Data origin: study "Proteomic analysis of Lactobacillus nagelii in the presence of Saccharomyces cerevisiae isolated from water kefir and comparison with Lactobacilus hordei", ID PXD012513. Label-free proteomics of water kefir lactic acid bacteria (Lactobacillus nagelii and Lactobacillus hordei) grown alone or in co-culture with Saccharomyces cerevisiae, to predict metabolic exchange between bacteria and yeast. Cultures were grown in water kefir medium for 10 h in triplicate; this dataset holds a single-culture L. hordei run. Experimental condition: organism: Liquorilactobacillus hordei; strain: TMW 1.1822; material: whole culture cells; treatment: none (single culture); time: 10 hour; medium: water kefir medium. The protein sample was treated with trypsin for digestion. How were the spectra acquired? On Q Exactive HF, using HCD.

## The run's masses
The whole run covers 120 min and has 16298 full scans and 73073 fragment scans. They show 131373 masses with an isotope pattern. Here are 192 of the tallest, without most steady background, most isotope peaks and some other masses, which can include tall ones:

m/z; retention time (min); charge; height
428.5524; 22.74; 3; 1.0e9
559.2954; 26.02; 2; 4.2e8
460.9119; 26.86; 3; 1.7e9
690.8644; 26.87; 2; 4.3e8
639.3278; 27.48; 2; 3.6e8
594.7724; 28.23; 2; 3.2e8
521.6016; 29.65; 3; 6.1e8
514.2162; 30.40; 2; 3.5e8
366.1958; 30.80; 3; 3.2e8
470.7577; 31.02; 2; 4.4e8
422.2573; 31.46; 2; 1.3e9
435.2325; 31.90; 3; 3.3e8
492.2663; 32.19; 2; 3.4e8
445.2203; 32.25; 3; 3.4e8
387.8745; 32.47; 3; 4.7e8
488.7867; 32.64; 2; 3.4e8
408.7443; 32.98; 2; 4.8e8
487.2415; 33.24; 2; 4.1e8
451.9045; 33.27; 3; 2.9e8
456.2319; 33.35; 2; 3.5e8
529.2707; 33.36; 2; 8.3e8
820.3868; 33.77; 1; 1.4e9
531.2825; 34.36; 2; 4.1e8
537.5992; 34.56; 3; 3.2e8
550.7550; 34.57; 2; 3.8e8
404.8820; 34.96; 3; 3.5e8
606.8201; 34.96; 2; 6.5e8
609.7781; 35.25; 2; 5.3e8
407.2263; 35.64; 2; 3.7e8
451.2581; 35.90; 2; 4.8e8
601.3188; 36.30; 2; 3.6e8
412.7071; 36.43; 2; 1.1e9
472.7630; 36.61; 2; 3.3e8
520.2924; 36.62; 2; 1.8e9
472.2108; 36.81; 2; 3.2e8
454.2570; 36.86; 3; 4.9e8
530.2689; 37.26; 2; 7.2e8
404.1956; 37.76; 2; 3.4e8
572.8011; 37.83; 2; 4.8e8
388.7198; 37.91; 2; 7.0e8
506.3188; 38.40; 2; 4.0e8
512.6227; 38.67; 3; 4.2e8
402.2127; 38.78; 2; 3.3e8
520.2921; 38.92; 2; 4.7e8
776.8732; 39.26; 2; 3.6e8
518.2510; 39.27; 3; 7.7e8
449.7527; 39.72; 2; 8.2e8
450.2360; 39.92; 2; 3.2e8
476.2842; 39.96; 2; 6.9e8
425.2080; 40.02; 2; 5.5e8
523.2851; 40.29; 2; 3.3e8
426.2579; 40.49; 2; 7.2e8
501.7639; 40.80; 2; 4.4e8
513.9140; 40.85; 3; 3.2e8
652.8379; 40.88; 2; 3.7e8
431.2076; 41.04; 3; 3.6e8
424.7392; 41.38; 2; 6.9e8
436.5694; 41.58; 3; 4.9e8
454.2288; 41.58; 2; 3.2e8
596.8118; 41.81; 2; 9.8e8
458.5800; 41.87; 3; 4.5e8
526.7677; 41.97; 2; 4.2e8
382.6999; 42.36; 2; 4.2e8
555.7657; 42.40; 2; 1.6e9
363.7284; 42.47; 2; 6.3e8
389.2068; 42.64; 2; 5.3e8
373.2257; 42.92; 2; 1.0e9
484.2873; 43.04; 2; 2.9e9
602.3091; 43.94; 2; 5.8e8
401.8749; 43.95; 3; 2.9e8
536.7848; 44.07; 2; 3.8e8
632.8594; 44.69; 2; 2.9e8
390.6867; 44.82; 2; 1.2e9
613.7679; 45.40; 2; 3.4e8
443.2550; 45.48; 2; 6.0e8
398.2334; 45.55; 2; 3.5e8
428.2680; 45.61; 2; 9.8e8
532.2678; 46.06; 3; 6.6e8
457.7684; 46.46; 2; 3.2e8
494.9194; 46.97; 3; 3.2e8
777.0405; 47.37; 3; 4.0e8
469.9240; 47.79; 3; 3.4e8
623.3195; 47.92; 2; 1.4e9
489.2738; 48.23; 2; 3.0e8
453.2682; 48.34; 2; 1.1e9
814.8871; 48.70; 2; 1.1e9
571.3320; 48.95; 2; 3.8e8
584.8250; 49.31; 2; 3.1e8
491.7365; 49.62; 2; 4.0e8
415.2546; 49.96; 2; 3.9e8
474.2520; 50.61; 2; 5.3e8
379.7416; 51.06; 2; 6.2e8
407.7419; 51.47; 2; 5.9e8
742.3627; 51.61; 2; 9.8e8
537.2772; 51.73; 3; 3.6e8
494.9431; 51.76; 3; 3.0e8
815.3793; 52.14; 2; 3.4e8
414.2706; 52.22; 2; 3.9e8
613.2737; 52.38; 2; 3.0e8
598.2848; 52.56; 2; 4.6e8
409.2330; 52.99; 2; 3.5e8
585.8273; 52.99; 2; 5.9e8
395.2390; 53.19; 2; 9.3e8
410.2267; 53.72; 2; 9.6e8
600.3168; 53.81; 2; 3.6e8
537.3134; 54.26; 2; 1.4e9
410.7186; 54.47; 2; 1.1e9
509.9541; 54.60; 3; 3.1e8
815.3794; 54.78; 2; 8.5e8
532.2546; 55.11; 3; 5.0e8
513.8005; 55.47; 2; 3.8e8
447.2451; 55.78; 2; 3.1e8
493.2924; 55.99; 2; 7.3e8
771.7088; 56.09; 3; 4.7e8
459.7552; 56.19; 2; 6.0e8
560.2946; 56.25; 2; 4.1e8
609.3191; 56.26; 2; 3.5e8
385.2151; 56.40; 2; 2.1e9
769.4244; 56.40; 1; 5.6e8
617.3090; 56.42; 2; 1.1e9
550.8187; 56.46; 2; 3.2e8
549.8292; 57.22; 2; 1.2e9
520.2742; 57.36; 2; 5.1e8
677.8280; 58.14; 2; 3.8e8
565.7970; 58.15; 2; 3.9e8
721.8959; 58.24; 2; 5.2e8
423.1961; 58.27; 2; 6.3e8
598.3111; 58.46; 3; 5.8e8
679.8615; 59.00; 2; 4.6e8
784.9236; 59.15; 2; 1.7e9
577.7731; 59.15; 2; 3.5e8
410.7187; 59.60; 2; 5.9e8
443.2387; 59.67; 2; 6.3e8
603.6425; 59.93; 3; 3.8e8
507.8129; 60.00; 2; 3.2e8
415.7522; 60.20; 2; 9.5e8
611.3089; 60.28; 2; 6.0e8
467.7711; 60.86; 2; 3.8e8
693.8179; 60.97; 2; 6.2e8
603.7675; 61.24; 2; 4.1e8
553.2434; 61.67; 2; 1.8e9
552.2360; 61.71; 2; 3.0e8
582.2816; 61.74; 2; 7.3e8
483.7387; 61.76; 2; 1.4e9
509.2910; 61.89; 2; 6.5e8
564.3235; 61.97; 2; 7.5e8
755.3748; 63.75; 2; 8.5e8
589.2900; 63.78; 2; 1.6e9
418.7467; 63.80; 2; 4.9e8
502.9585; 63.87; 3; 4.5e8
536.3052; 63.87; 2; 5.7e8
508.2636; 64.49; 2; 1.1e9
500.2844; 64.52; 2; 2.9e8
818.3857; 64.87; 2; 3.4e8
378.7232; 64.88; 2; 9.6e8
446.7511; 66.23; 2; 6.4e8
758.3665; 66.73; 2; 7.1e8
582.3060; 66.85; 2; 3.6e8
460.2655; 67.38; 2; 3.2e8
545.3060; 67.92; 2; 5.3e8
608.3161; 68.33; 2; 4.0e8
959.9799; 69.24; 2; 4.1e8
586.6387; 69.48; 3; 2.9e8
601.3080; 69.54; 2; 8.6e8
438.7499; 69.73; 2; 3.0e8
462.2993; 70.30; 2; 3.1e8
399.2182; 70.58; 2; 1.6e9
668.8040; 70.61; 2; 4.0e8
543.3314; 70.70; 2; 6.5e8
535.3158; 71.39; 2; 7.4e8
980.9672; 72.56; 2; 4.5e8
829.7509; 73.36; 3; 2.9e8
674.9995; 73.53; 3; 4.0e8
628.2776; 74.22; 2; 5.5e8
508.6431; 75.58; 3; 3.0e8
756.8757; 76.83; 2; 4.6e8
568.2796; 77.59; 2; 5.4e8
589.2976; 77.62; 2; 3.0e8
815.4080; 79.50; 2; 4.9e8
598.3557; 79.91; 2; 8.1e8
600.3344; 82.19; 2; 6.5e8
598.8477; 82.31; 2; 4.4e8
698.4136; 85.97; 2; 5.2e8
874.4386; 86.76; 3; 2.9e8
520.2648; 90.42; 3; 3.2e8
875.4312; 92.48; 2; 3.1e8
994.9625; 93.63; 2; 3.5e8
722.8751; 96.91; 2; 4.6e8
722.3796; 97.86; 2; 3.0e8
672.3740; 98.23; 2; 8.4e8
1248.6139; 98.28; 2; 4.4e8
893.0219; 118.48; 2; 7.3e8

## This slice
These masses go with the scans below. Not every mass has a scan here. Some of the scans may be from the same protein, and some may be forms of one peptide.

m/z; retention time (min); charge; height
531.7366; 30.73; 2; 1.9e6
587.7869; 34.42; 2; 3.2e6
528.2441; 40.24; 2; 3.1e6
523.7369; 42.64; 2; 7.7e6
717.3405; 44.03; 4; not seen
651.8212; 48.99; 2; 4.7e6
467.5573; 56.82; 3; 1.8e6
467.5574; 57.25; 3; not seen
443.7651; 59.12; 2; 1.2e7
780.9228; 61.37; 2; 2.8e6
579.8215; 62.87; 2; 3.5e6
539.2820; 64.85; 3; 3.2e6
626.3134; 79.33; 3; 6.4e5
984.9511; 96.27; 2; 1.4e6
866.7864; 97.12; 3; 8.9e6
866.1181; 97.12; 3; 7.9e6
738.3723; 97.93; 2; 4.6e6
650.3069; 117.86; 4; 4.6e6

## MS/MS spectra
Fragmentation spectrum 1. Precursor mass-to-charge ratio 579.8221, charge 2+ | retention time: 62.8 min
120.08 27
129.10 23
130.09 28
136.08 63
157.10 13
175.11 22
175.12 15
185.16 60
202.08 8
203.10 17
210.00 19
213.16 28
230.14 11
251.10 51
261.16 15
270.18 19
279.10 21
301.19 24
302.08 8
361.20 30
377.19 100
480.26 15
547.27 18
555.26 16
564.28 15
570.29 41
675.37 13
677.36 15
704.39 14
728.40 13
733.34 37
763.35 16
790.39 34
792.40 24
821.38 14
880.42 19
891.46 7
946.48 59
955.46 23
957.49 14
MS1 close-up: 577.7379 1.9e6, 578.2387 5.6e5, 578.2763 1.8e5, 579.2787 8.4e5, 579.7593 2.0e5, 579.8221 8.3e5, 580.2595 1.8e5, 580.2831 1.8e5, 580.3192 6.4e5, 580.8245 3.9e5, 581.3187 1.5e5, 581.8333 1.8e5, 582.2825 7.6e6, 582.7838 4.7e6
Assignment: VLGVDSIEQAK - 0.90
Annotated peaks:
- y6+, 675.37
- y7+, 790.39
- y9+, 946.48
- b2+, 213.16
- b3+, 270.18
- y1-H2O+, 129.10
- y1-NH3+, 130.09
- a2+, 185.16

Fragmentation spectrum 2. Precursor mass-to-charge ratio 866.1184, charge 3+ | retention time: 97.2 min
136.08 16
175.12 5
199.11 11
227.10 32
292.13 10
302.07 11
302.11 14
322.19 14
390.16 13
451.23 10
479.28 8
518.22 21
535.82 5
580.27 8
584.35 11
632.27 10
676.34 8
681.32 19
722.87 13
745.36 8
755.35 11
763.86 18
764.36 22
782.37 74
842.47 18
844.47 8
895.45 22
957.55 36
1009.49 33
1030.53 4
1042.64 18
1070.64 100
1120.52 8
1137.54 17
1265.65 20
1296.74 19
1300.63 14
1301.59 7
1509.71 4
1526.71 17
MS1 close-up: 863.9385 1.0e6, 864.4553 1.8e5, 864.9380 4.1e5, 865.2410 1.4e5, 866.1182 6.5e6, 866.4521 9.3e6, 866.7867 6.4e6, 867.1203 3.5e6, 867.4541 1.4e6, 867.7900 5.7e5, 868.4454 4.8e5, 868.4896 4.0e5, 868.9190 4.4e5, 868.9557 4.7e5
Assignment: VTNLRPYLLPEYQNITTEEFR - 0.99
Annotated peaks:
- y1+, 175.12
- y2+, 322.19
- y3+, 451.23
- y4+, 580.27
- y5+, 681.32
- y6+, 782.37
- y7+, 895.45
- y8+, 1009.49
- y9+, 1137.54
- y10+, 1300.63
- y12+, 1526.71
- y12++, 763.86
- b5+, 584.35
- b7+, 844.47
- b8+, 957.55
- b8++, 479.28
- b9+, 1070.64
- b9++, 535.82
- b11+, 1296.74
- y6-H2O+, 764.36
- y9-NH3+, 1120.52
- y12-NH3++, 755.35
- a9+, 1042.64
- int PE-CO, 199.11
- int PE, 227.10
- int YQ, 292.13
- int PEY, 390.16
- int PEYQ, 518.22
- int PEYQN, 632.27
- Y immonium, 136.08

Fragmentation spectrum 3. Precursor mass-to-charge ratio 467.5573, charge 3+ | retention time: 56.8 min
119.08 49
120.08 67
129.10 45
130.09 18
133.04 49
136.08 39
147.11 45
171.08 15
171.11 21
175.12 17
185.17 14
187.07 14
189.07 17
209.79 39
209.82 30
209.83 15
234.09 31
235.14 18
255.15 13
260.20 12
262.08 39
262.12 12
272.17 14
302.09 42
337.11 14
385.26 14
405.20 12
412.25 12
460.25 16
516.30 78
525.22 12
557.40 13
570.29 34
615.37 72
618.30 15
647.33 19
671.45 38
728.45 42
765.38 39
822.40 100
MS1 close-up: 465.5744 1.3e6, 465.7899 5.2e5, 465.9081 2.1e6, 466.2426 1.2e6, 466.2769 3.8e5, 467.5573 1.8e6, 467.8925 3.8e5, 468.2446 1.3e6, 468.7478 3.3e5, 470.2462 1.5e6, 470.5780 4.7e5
Assignment: C[Carbamidomethyl]TGC[Carbamidomethyl]GHLVMLPR - 0.99
Annotated peaks:
- y1+, 175.12
- y2+, 272.17
- y3+, 385.26
- y4+, 516.30
- y5+, 615.37
- y6+, 728.45
- y10++, 570.29
- b2+, 262.08
- b6++, 337.11
- y2-NH3+, 255.15
- a1+, 133.04
- a2+, 234.09

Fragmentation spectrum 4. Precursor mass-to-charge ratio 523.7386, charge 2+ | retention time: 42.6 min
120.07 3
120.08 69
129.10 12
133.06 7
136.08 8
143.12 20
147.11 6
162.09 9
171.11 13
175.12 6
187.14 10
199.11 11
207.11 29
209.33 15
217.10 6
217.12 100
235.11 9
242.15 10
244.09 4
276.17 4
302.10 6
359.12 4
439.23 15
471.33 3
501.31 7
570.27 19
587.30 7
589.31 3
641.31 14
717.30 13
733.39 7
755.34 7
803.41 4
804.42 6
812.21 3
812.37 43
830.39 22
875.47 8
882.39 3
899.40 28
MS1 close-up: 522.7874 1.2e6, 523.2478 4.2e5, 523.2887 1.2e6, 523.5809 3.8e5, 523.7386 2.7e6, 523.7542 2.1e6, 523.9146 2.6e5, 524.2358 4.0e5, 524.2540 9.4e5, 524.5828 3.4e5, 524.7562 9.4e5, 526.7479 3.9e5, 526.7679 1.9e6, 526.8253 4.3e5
Assignment: FSGNAMYTR - 0.99
Annotated peaks:
- y1+, 175.12
- y2+, 276.17
- y3+, 439.23
- y4+, 570.27
- y5+, 641.31
- y6+, 755.34
- y7+, 812.37
- y8+, 899.40
- b2+, 235.11
- y8-NH3+, 882.39
- b2-H2O+, 217.10
- a2+, 207.11
- F immonium, 120.08
- Y immonium, 136.08

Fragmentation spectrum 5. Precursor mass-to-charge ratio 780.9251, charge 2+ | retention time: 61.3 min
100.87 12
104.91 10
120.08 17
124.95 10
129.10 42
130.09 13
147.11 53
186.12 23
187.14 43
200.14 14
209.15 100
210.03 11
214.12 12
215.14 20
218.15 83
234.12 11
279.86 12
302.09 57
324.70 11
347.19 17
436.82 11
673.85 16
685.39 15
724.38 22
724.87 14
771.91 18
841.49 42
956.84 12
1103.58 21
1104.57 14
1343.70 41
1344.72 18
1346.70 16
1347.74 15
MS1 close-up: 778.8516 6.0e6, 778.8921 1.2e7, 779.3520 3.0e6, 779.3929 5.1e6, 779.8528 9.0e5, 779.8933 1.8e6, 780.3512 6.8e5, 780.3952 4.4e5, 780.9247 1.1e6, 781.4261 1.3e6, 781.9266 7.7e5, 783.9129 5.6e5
Assignment: LTGSVFDRPQLEAK - 0.99
Annotated peaks:
- y1+, 147.11
- y2+, 218.15
- y3+, 347.19
- y6+, 685.39
- y7+, 841.49
- y9+, 1103.58
- y12+, 1346.70
- y12++, 673.85
- y13++, 724.38
- b2+, 215.14
- b12+, 1343.70
- y1-H2O+, 129.10
- y1-NH3+, 130.09
- y2-H2O+, 200.14
- a2+, 187.14
- prec-H2O++, 771.91
- F immonium, 120.08

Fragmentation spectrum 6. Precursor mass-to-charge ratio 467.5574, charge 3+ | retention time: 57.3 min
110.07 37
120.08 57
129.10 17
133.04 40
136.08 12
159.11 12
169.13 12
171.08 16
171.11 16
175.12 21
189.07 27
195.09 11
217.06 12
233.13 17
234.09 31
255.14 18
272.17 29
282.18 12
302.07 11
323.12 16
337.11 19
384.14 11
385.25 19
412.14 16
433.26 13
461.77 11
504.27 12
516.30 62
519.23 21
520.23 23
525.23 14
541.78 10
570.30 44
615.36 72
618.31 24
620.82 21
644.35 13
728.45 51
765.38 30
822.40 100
Same precursor as scan 3 and at about the same time. Shared peaks include that scan's b6++, y1+, y2+, y3+, y4+, y5+, y6+ and y10++.
Assignment: C[Carbamidomethyl]TGC[Carbamidomethyl]GHLVMLPR - 0.99
Annotated peaks:
- y1+, 175.12
- y2+, 272.17
- y3+, 385.25
- y4+, 516.30
- y5+, 615.36
- y6+, 728.45
- y7++, 433.26
- y8++, 461.77
- y9++, 541.78
- y10++, 570.30
- y11++, 620.82
- b6++, 337.11
- y2-NH3+, 255.14
- a1+, 133.04
- a2+, 234.09
- int GH, 195.09
- int GC[Carbamidomethyl]GH, 412.14
- H immonium, 110.07
Another precursor seems to contribute: LGFNVEEK (2+), giving b2+ 171.11, y4+ 504.27, y5+ 618.31, y6+ 765.38, y7+ 822.40

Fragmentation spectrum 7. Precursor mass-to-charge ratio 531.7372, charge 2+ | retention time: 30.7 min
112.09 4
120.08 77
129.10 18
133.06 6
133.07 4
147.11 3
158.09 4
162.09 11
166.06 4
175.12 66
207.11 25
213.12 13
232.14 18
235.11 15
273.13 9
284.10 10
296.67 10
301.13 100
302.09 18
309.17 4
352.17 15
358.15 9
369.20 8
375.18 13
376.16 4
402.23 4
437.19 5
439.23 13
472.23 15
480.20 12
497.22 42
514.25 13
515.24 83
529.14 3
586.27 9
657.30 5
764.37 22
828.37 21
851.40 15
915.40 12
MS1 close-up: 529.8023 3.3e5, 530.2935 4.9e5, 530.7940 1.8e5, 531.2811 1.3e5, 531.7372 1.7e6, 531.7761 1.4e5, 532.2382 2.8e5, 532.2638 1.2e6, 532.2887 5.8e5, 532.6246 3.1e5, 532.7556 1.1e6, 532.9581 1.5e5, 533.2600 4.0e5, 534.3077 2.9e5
Against scan 4, the neutral mass is about 16.00 Da heavier. Recurring here: scan 4's b2+, y1+ and y3+. Shifted by that mass: scan 4's y4+ to 586.27, y5+ to 657.30, y7+ to 828.37, y8+ to 915.40.
Assignment: FSGNAM[Oxidation]YTR - 0.99
Annotated peaks:
- y1+, 175.12
- y3+, 439.23
- y4+, 586.27
- y5+, 657.30
- y7+, 828.37
- y8+, 915.40
- b2+, 235.11
- y1-NH3+, 158.09
- y7-CH4SO+, 764.37
- y8-CH4SO+, 851.40
- a2+, 207.11
- R-NH3 immonium, 112.09
- F immonium, 120.08

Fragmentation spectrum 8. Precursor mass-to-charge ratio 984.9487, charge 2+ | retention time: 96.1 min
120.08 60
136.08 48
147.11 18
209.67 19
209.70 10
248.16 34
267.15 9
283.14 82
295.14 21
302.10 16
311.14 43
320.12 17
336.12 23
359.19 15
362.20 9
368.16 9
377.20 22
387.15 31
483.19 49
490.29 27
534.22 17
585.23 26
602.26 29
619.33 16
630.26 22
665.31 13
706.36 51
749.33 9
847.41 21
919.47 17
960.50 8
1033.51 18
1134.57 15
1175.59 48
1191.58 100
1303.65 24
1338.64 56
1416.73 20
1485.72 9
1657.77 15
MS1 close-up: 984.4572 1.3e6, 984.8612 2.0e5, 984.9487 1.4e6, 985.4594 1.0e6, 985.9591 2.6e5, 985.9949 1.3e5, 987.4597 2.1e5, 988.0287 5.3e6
Assignment: FYGDFFGTNNVSELETK at M+1 - 0.90
Annotated peaks:
- y1+, 147.11
- y2+, 248.16
- y3+, 377.20
- y4+, 490.29
- y5+, 619.33
- y6+, 706.36
- y8+, 919.47
- y9+, 1033.51
- y10+, 1134.57
- y11+, 1191.58
- y12+, 1338.64
- y13+, 1485.72
- y15+, 1657.77
- b2+, 311.14
- b3+, 368.16
- b4+, 483.19
- b5+, 630.26
- y3-H2O+, 359.19
- a2+, 283.14
- a5+, 602.26
- int FF-CO, 267.15
- int FF, 295.14
- int GDF, 320.12
- int YGD, 336.12
- F immonium, 120.08
- Y immonium, 136.08

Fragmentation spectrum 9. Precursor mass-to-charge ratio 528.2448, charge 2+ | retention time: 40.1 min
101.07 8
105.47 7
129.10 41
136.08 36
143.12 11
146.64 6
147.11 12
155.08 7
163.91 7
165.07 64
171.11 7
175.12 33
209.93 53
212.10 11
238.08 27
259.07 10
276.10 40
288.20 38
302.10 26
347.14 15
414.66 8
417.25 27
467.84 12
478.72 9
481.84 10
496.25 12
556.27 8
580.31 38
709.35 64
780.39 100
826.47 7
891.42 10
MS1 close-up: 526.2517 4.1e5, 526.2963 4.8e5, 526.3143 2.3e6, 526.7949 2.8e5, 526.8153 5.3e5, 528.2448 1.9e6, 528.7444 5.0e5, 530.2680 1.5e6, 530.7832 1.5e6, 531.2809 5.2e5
Assignment: M[Oxidation]QAEYELR - 0.99
Annotated peaks:
- y1+, 175.12
- y2+, 288.20
- y3+, 417.25
- y4+, 580.31
- y5+, 709.35
- y6+, 780.39
- b2+, 276.10
- b3+, 347.14
- y7-NH3+, 891.42
- b2-CH4SO+, 212.10
- b2-NH3+, 259.07
- prec-CH4SO++, 496.25
- Q immonium, 101.07
- Y immonium, 136.08

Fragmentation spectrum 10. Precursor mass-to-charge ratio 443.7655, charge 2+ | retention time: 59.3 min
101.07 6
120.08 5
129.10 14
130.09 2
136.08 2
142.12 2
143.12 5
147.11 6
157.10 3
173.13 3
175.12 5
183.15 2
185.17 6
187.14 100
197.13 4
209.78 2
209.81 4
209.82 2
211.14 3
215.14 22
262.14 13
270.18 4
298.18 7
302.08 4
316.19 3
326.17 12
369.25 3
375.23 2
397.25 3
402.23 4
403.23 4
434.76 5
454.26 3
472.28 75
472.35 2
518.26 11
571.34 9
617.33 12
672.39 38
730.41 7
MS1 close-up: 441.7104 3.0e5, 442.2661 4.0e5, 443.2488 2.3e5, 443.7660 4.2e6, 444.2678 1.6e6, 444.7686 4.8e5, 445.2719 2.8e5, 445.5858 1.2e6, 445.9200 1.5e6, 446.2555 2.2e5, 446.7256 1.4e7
Assignment: TLTVPLDK - 0.99
Annotated peaks:
- y1+, 147.11
- y2+, 262.14
- y3+, 375.23
- y4+, 472.28
- y5+, 571.34
- y6+, 672.39
- b2+, 215.14
- b3+, 316.19
- y1-H2O+, 129.10
- y1-NH3+, 130.09
- y4-H2O+, 454.26
- b2-H2O+, 197.13
- b3-H2O+, 298.18
- b4-H2O+, 397.25
- a2+, 187.14
- prec-H2O++, 434.76
- int PL-CO, 183.15
- int PL, 211.14
- int PLD, 326.17
Another precursor seems to contribute: GVIVDIDR (2+), giving b2+ 157.10, y1+ 175.12, b3+ 270.18, b4+ 369.25, y3+ 403.23, y4+ 518.26, y5+ 617.33, y6+ 730.41

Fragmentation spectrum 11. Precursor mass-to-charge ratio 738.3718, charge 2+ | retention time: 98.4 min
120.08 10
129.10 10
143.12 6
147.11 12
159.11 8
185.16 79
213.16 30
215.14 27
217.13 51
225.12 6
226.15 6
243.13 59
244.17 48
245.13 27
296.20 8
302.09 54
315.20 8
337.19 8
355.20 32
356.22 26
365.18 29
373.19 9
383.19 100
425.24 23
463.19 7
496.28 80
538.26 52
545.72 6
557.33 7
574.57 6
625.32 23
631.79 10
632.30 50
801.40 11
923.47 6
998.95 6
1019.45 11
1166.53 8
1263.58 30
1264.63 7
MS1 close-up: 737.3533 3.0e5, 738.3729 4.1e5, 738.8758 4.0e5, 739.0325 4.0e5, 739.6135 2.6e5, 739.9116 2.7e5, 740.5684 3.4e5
Assignment: unidentified

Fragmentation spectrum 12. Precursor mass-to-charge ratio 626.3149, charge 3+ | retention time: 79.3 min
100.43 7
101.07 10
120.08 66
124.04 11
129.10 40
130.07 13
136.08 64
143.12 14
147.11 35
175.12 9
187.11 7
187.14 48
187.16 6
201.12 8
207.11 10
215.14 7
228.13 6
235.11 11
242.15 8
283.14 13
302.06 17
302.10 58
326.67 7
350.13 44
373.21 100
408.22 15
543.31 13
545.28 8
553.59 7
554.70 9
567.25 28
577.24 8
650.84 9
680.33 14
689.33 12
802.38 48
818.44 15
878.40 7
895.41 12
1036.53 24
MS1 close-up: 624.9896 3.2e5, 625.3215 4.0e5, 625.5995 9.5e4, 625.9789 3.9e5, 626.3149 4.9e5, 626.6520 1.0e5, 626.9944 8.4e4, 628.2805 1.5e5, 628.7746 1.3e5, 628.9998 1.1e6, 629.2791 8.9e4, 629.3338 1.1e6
Assignment: LHDSNLSQYFQGIPEK at M+1 - 0.90
Annotated peaks:
- y1+, 147.11
- y3+, 373.21
- y3++, 187.11
- y5+, 543.31
- y7+, 818.44
- b5+, 567.25
- b6+, 680.33
- y1-H2O+, 129.10
- b8-NH3+, 878.40
- int LS, 201.12
- int NL, 228.13
- Q immonium, 101.07
- F immonium, 120.08
- Y immonium, 136.08

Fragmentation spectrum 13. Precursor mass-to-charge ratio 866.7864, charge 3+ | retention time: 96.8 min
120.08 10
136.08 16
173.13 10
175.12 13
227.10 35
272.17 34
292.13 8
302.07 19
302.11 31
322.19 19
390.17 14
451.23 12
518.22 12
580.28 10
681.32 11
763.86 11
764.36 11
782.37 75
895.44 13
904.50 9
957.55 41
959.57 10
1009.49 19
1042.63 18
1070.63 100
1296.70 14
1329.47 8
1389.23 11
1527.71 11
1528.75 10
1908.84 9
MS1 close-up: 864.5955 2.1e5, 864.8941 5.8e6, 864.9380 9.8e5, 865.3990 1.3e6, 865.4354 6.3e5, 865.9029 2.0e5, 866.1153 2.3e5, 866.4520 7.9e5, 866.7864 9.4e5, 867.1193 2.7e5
Assignment: VTNLRPYLLPEYQNITTEEFR at M+2 - 0.99
Annotated peaks:
- y1+, 175.12
- y2+, 322.19
- y3+, 451.23
- y4+, 580.28
- y5+, 681.32
- y6+, 782.37
- y7+, 895.44
- y8+, 1009.49
- y12++, 763.86
- b8+, 957.55
- b9+, 1070.63
- y6-H2O+, 764.36
- a2+, 173.13
- int PE, 227.10
- int PEY, 390.17
- int PEYQ, 518.22
- F immonium, 120.08
- Y immonium, 136.08

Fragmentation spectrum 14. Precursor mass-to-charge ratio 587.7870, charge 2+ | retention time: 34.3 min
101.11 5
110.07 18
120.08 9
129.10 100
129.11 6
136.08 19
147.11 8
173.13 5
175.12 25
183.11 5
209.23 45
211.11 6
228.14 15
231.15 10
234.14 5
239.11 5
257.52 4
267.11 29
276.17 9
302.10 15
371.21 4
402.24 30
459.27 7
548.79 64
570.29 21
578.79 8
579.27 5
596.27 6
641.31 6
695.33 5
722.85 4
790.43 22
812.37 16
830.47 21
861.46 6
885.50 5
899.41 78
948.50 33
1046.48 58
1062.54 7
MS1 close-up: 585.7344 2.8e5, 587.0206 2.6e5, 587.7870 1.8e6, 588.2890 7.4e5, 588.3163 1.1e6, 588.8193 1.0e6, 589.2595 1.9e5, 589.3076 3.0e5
Compared with scan 4, this peptide measures about 128.10 Da heavier. Shared peaks include scan 4's y1+, y5+ and y7+.
Assignment: KFSGNAMYTR - 0.99
Annotated peaks:
- y1+, 175.12
- y5+, 641.31
- y7+, 812.37
- y9+, 1046.48
- b2+, 276.17
- b8+, 899.41
- a1+, 101.11
- prec-H2O++, 578.79
- prec-NH3++, 579.27
- F immonium, 120.08
- R immonium, 129.11
- Y immonium, 136.08

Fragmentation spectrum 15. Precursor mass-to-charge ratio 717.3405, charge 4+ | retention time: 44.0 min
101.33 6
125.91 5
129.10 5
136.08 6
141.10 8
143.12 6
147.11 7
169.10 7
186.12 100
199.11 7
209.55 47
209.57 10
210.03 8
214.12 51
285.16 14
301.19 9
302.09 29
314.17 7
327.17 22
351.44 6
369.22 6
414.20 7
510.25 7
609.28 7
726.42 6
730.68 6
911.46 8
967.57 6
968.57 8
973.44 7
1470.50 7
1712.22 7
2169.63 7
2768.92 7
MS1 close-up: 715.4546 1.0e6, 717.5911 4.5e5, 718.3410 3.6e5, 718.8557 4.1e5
Assignment: unidentified

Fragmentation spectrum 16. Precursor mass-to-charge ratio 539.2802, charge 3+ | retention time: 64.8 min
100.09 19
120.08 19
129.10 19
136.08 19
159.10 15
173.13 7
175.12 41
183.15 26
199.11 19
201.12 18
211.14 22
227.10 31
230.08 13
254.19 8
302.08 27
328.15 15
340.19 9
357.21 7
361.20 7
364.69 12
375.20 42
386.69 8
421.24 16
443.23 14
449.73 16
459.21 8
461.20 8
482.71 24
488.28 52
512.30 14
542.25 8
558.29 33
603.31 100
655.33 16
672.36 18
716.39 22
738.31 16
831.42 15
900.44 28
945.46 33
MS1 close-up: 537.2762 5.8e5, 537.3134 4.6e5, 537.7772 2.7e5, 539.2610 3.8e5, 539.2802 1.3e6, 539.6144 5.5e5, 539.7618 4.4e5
Assignment: KEVNSLNDLDLAER - 0.99
Annotated peaks:
- y1+, 175.12
- y3+, 375.20
- y4+, 488.28
- y5+, 603.31
- y6+, 716.39
- y7+, 831.42
- y8+, 945.46
- b3+, 357.21
- b5+, 558.29
- b8+, 900.44
- b3-NH3+, 340.19
- int SL-CO, 173.13
- int SL, 201.12
- int ND, 230.08

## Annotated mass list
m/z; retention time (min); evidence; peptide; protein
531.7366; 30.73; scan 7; FSGNAM[Oxidation]YTR; lipoate--protein ligase (A0A3S6QR19)
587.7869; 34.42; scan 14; KFSGNAMYTR; lipoate--protein ligase (A0A3S6QR19)
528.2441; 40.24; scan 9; M[Oxidation]QAEYELR; DUF951 domain-containing protein (A0A3S6QRD4)
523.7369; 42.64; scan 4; FSGNAMYTR; lipoate--protein ligase (A0A3S6QR19)
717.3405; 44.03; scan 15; unassigned; -
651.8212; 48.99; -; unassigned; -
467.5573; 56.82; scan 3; C[Carbamidomethyl]TGC[Carbamidomethyl]GHLVMLPR; DUF951 domain-containing protein (A0A3S6QRD4)
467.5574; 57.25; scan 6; C[Carbamidomethyl]TGC[Carbamidomethyl]GHLVMLPR; DUF951 domain-containing protein (A0A3S6QRD4)
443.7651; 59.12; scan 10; TLTVPLDK; lipoate--protein ligase (A0A3S6QR19)
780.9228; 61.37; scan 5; LTGSVFDRPQLEAK; lipoate--protein ligase (A0A3S6QR19)
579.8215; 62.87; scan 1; VLGVDSIEQAK; lipoate--protein ligase (A0A3S6QR19)
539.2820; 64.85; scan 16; KEVNSLNDLDLAER; HIT domain-containing protein (A0A3S6QP26)
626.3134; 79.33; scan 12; LHDSNLSQYFQGIPEK at M+1; lipoate--protein ligase (A0A3S6QR19)
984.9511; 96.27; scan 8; FYGDFFGTNNVSELETK at M+1; lipoate--protein ligase (A0A3S6QR19)
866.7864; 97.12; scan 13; VTNLRPYLLPEYQNITTEEFR at M+2; lipoate--protein ligase (A0A3S6QR19)
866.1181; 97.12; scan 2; VTNLRPYLLPEYQNITTEEFR; lipoate--protein ligase (A0A3S6QR19)
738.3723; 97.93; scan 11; unassigned; -
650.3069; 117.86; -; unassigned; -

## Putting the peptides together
- Scans 1, 2, 4, 5, 7, 8, 10, 12, 13 and 14: 8 peptides of lipoate--protein ligase (BSQ49_00285, A0A3S6QR19, Liquorilactobacillus hordei). These scans cover residues 131-140, 162-169, 182-202, 209-219 and 283-329 of its 337 residues.
- Scans 3, 6 and 9: 2 peptides of DUF951 domain-containing protein (BSQ49_10725, A0A3S6QRD4, Liquorilactobacillus hordei). These scans cover residues 1-8 and 37-48 of its 66 residues.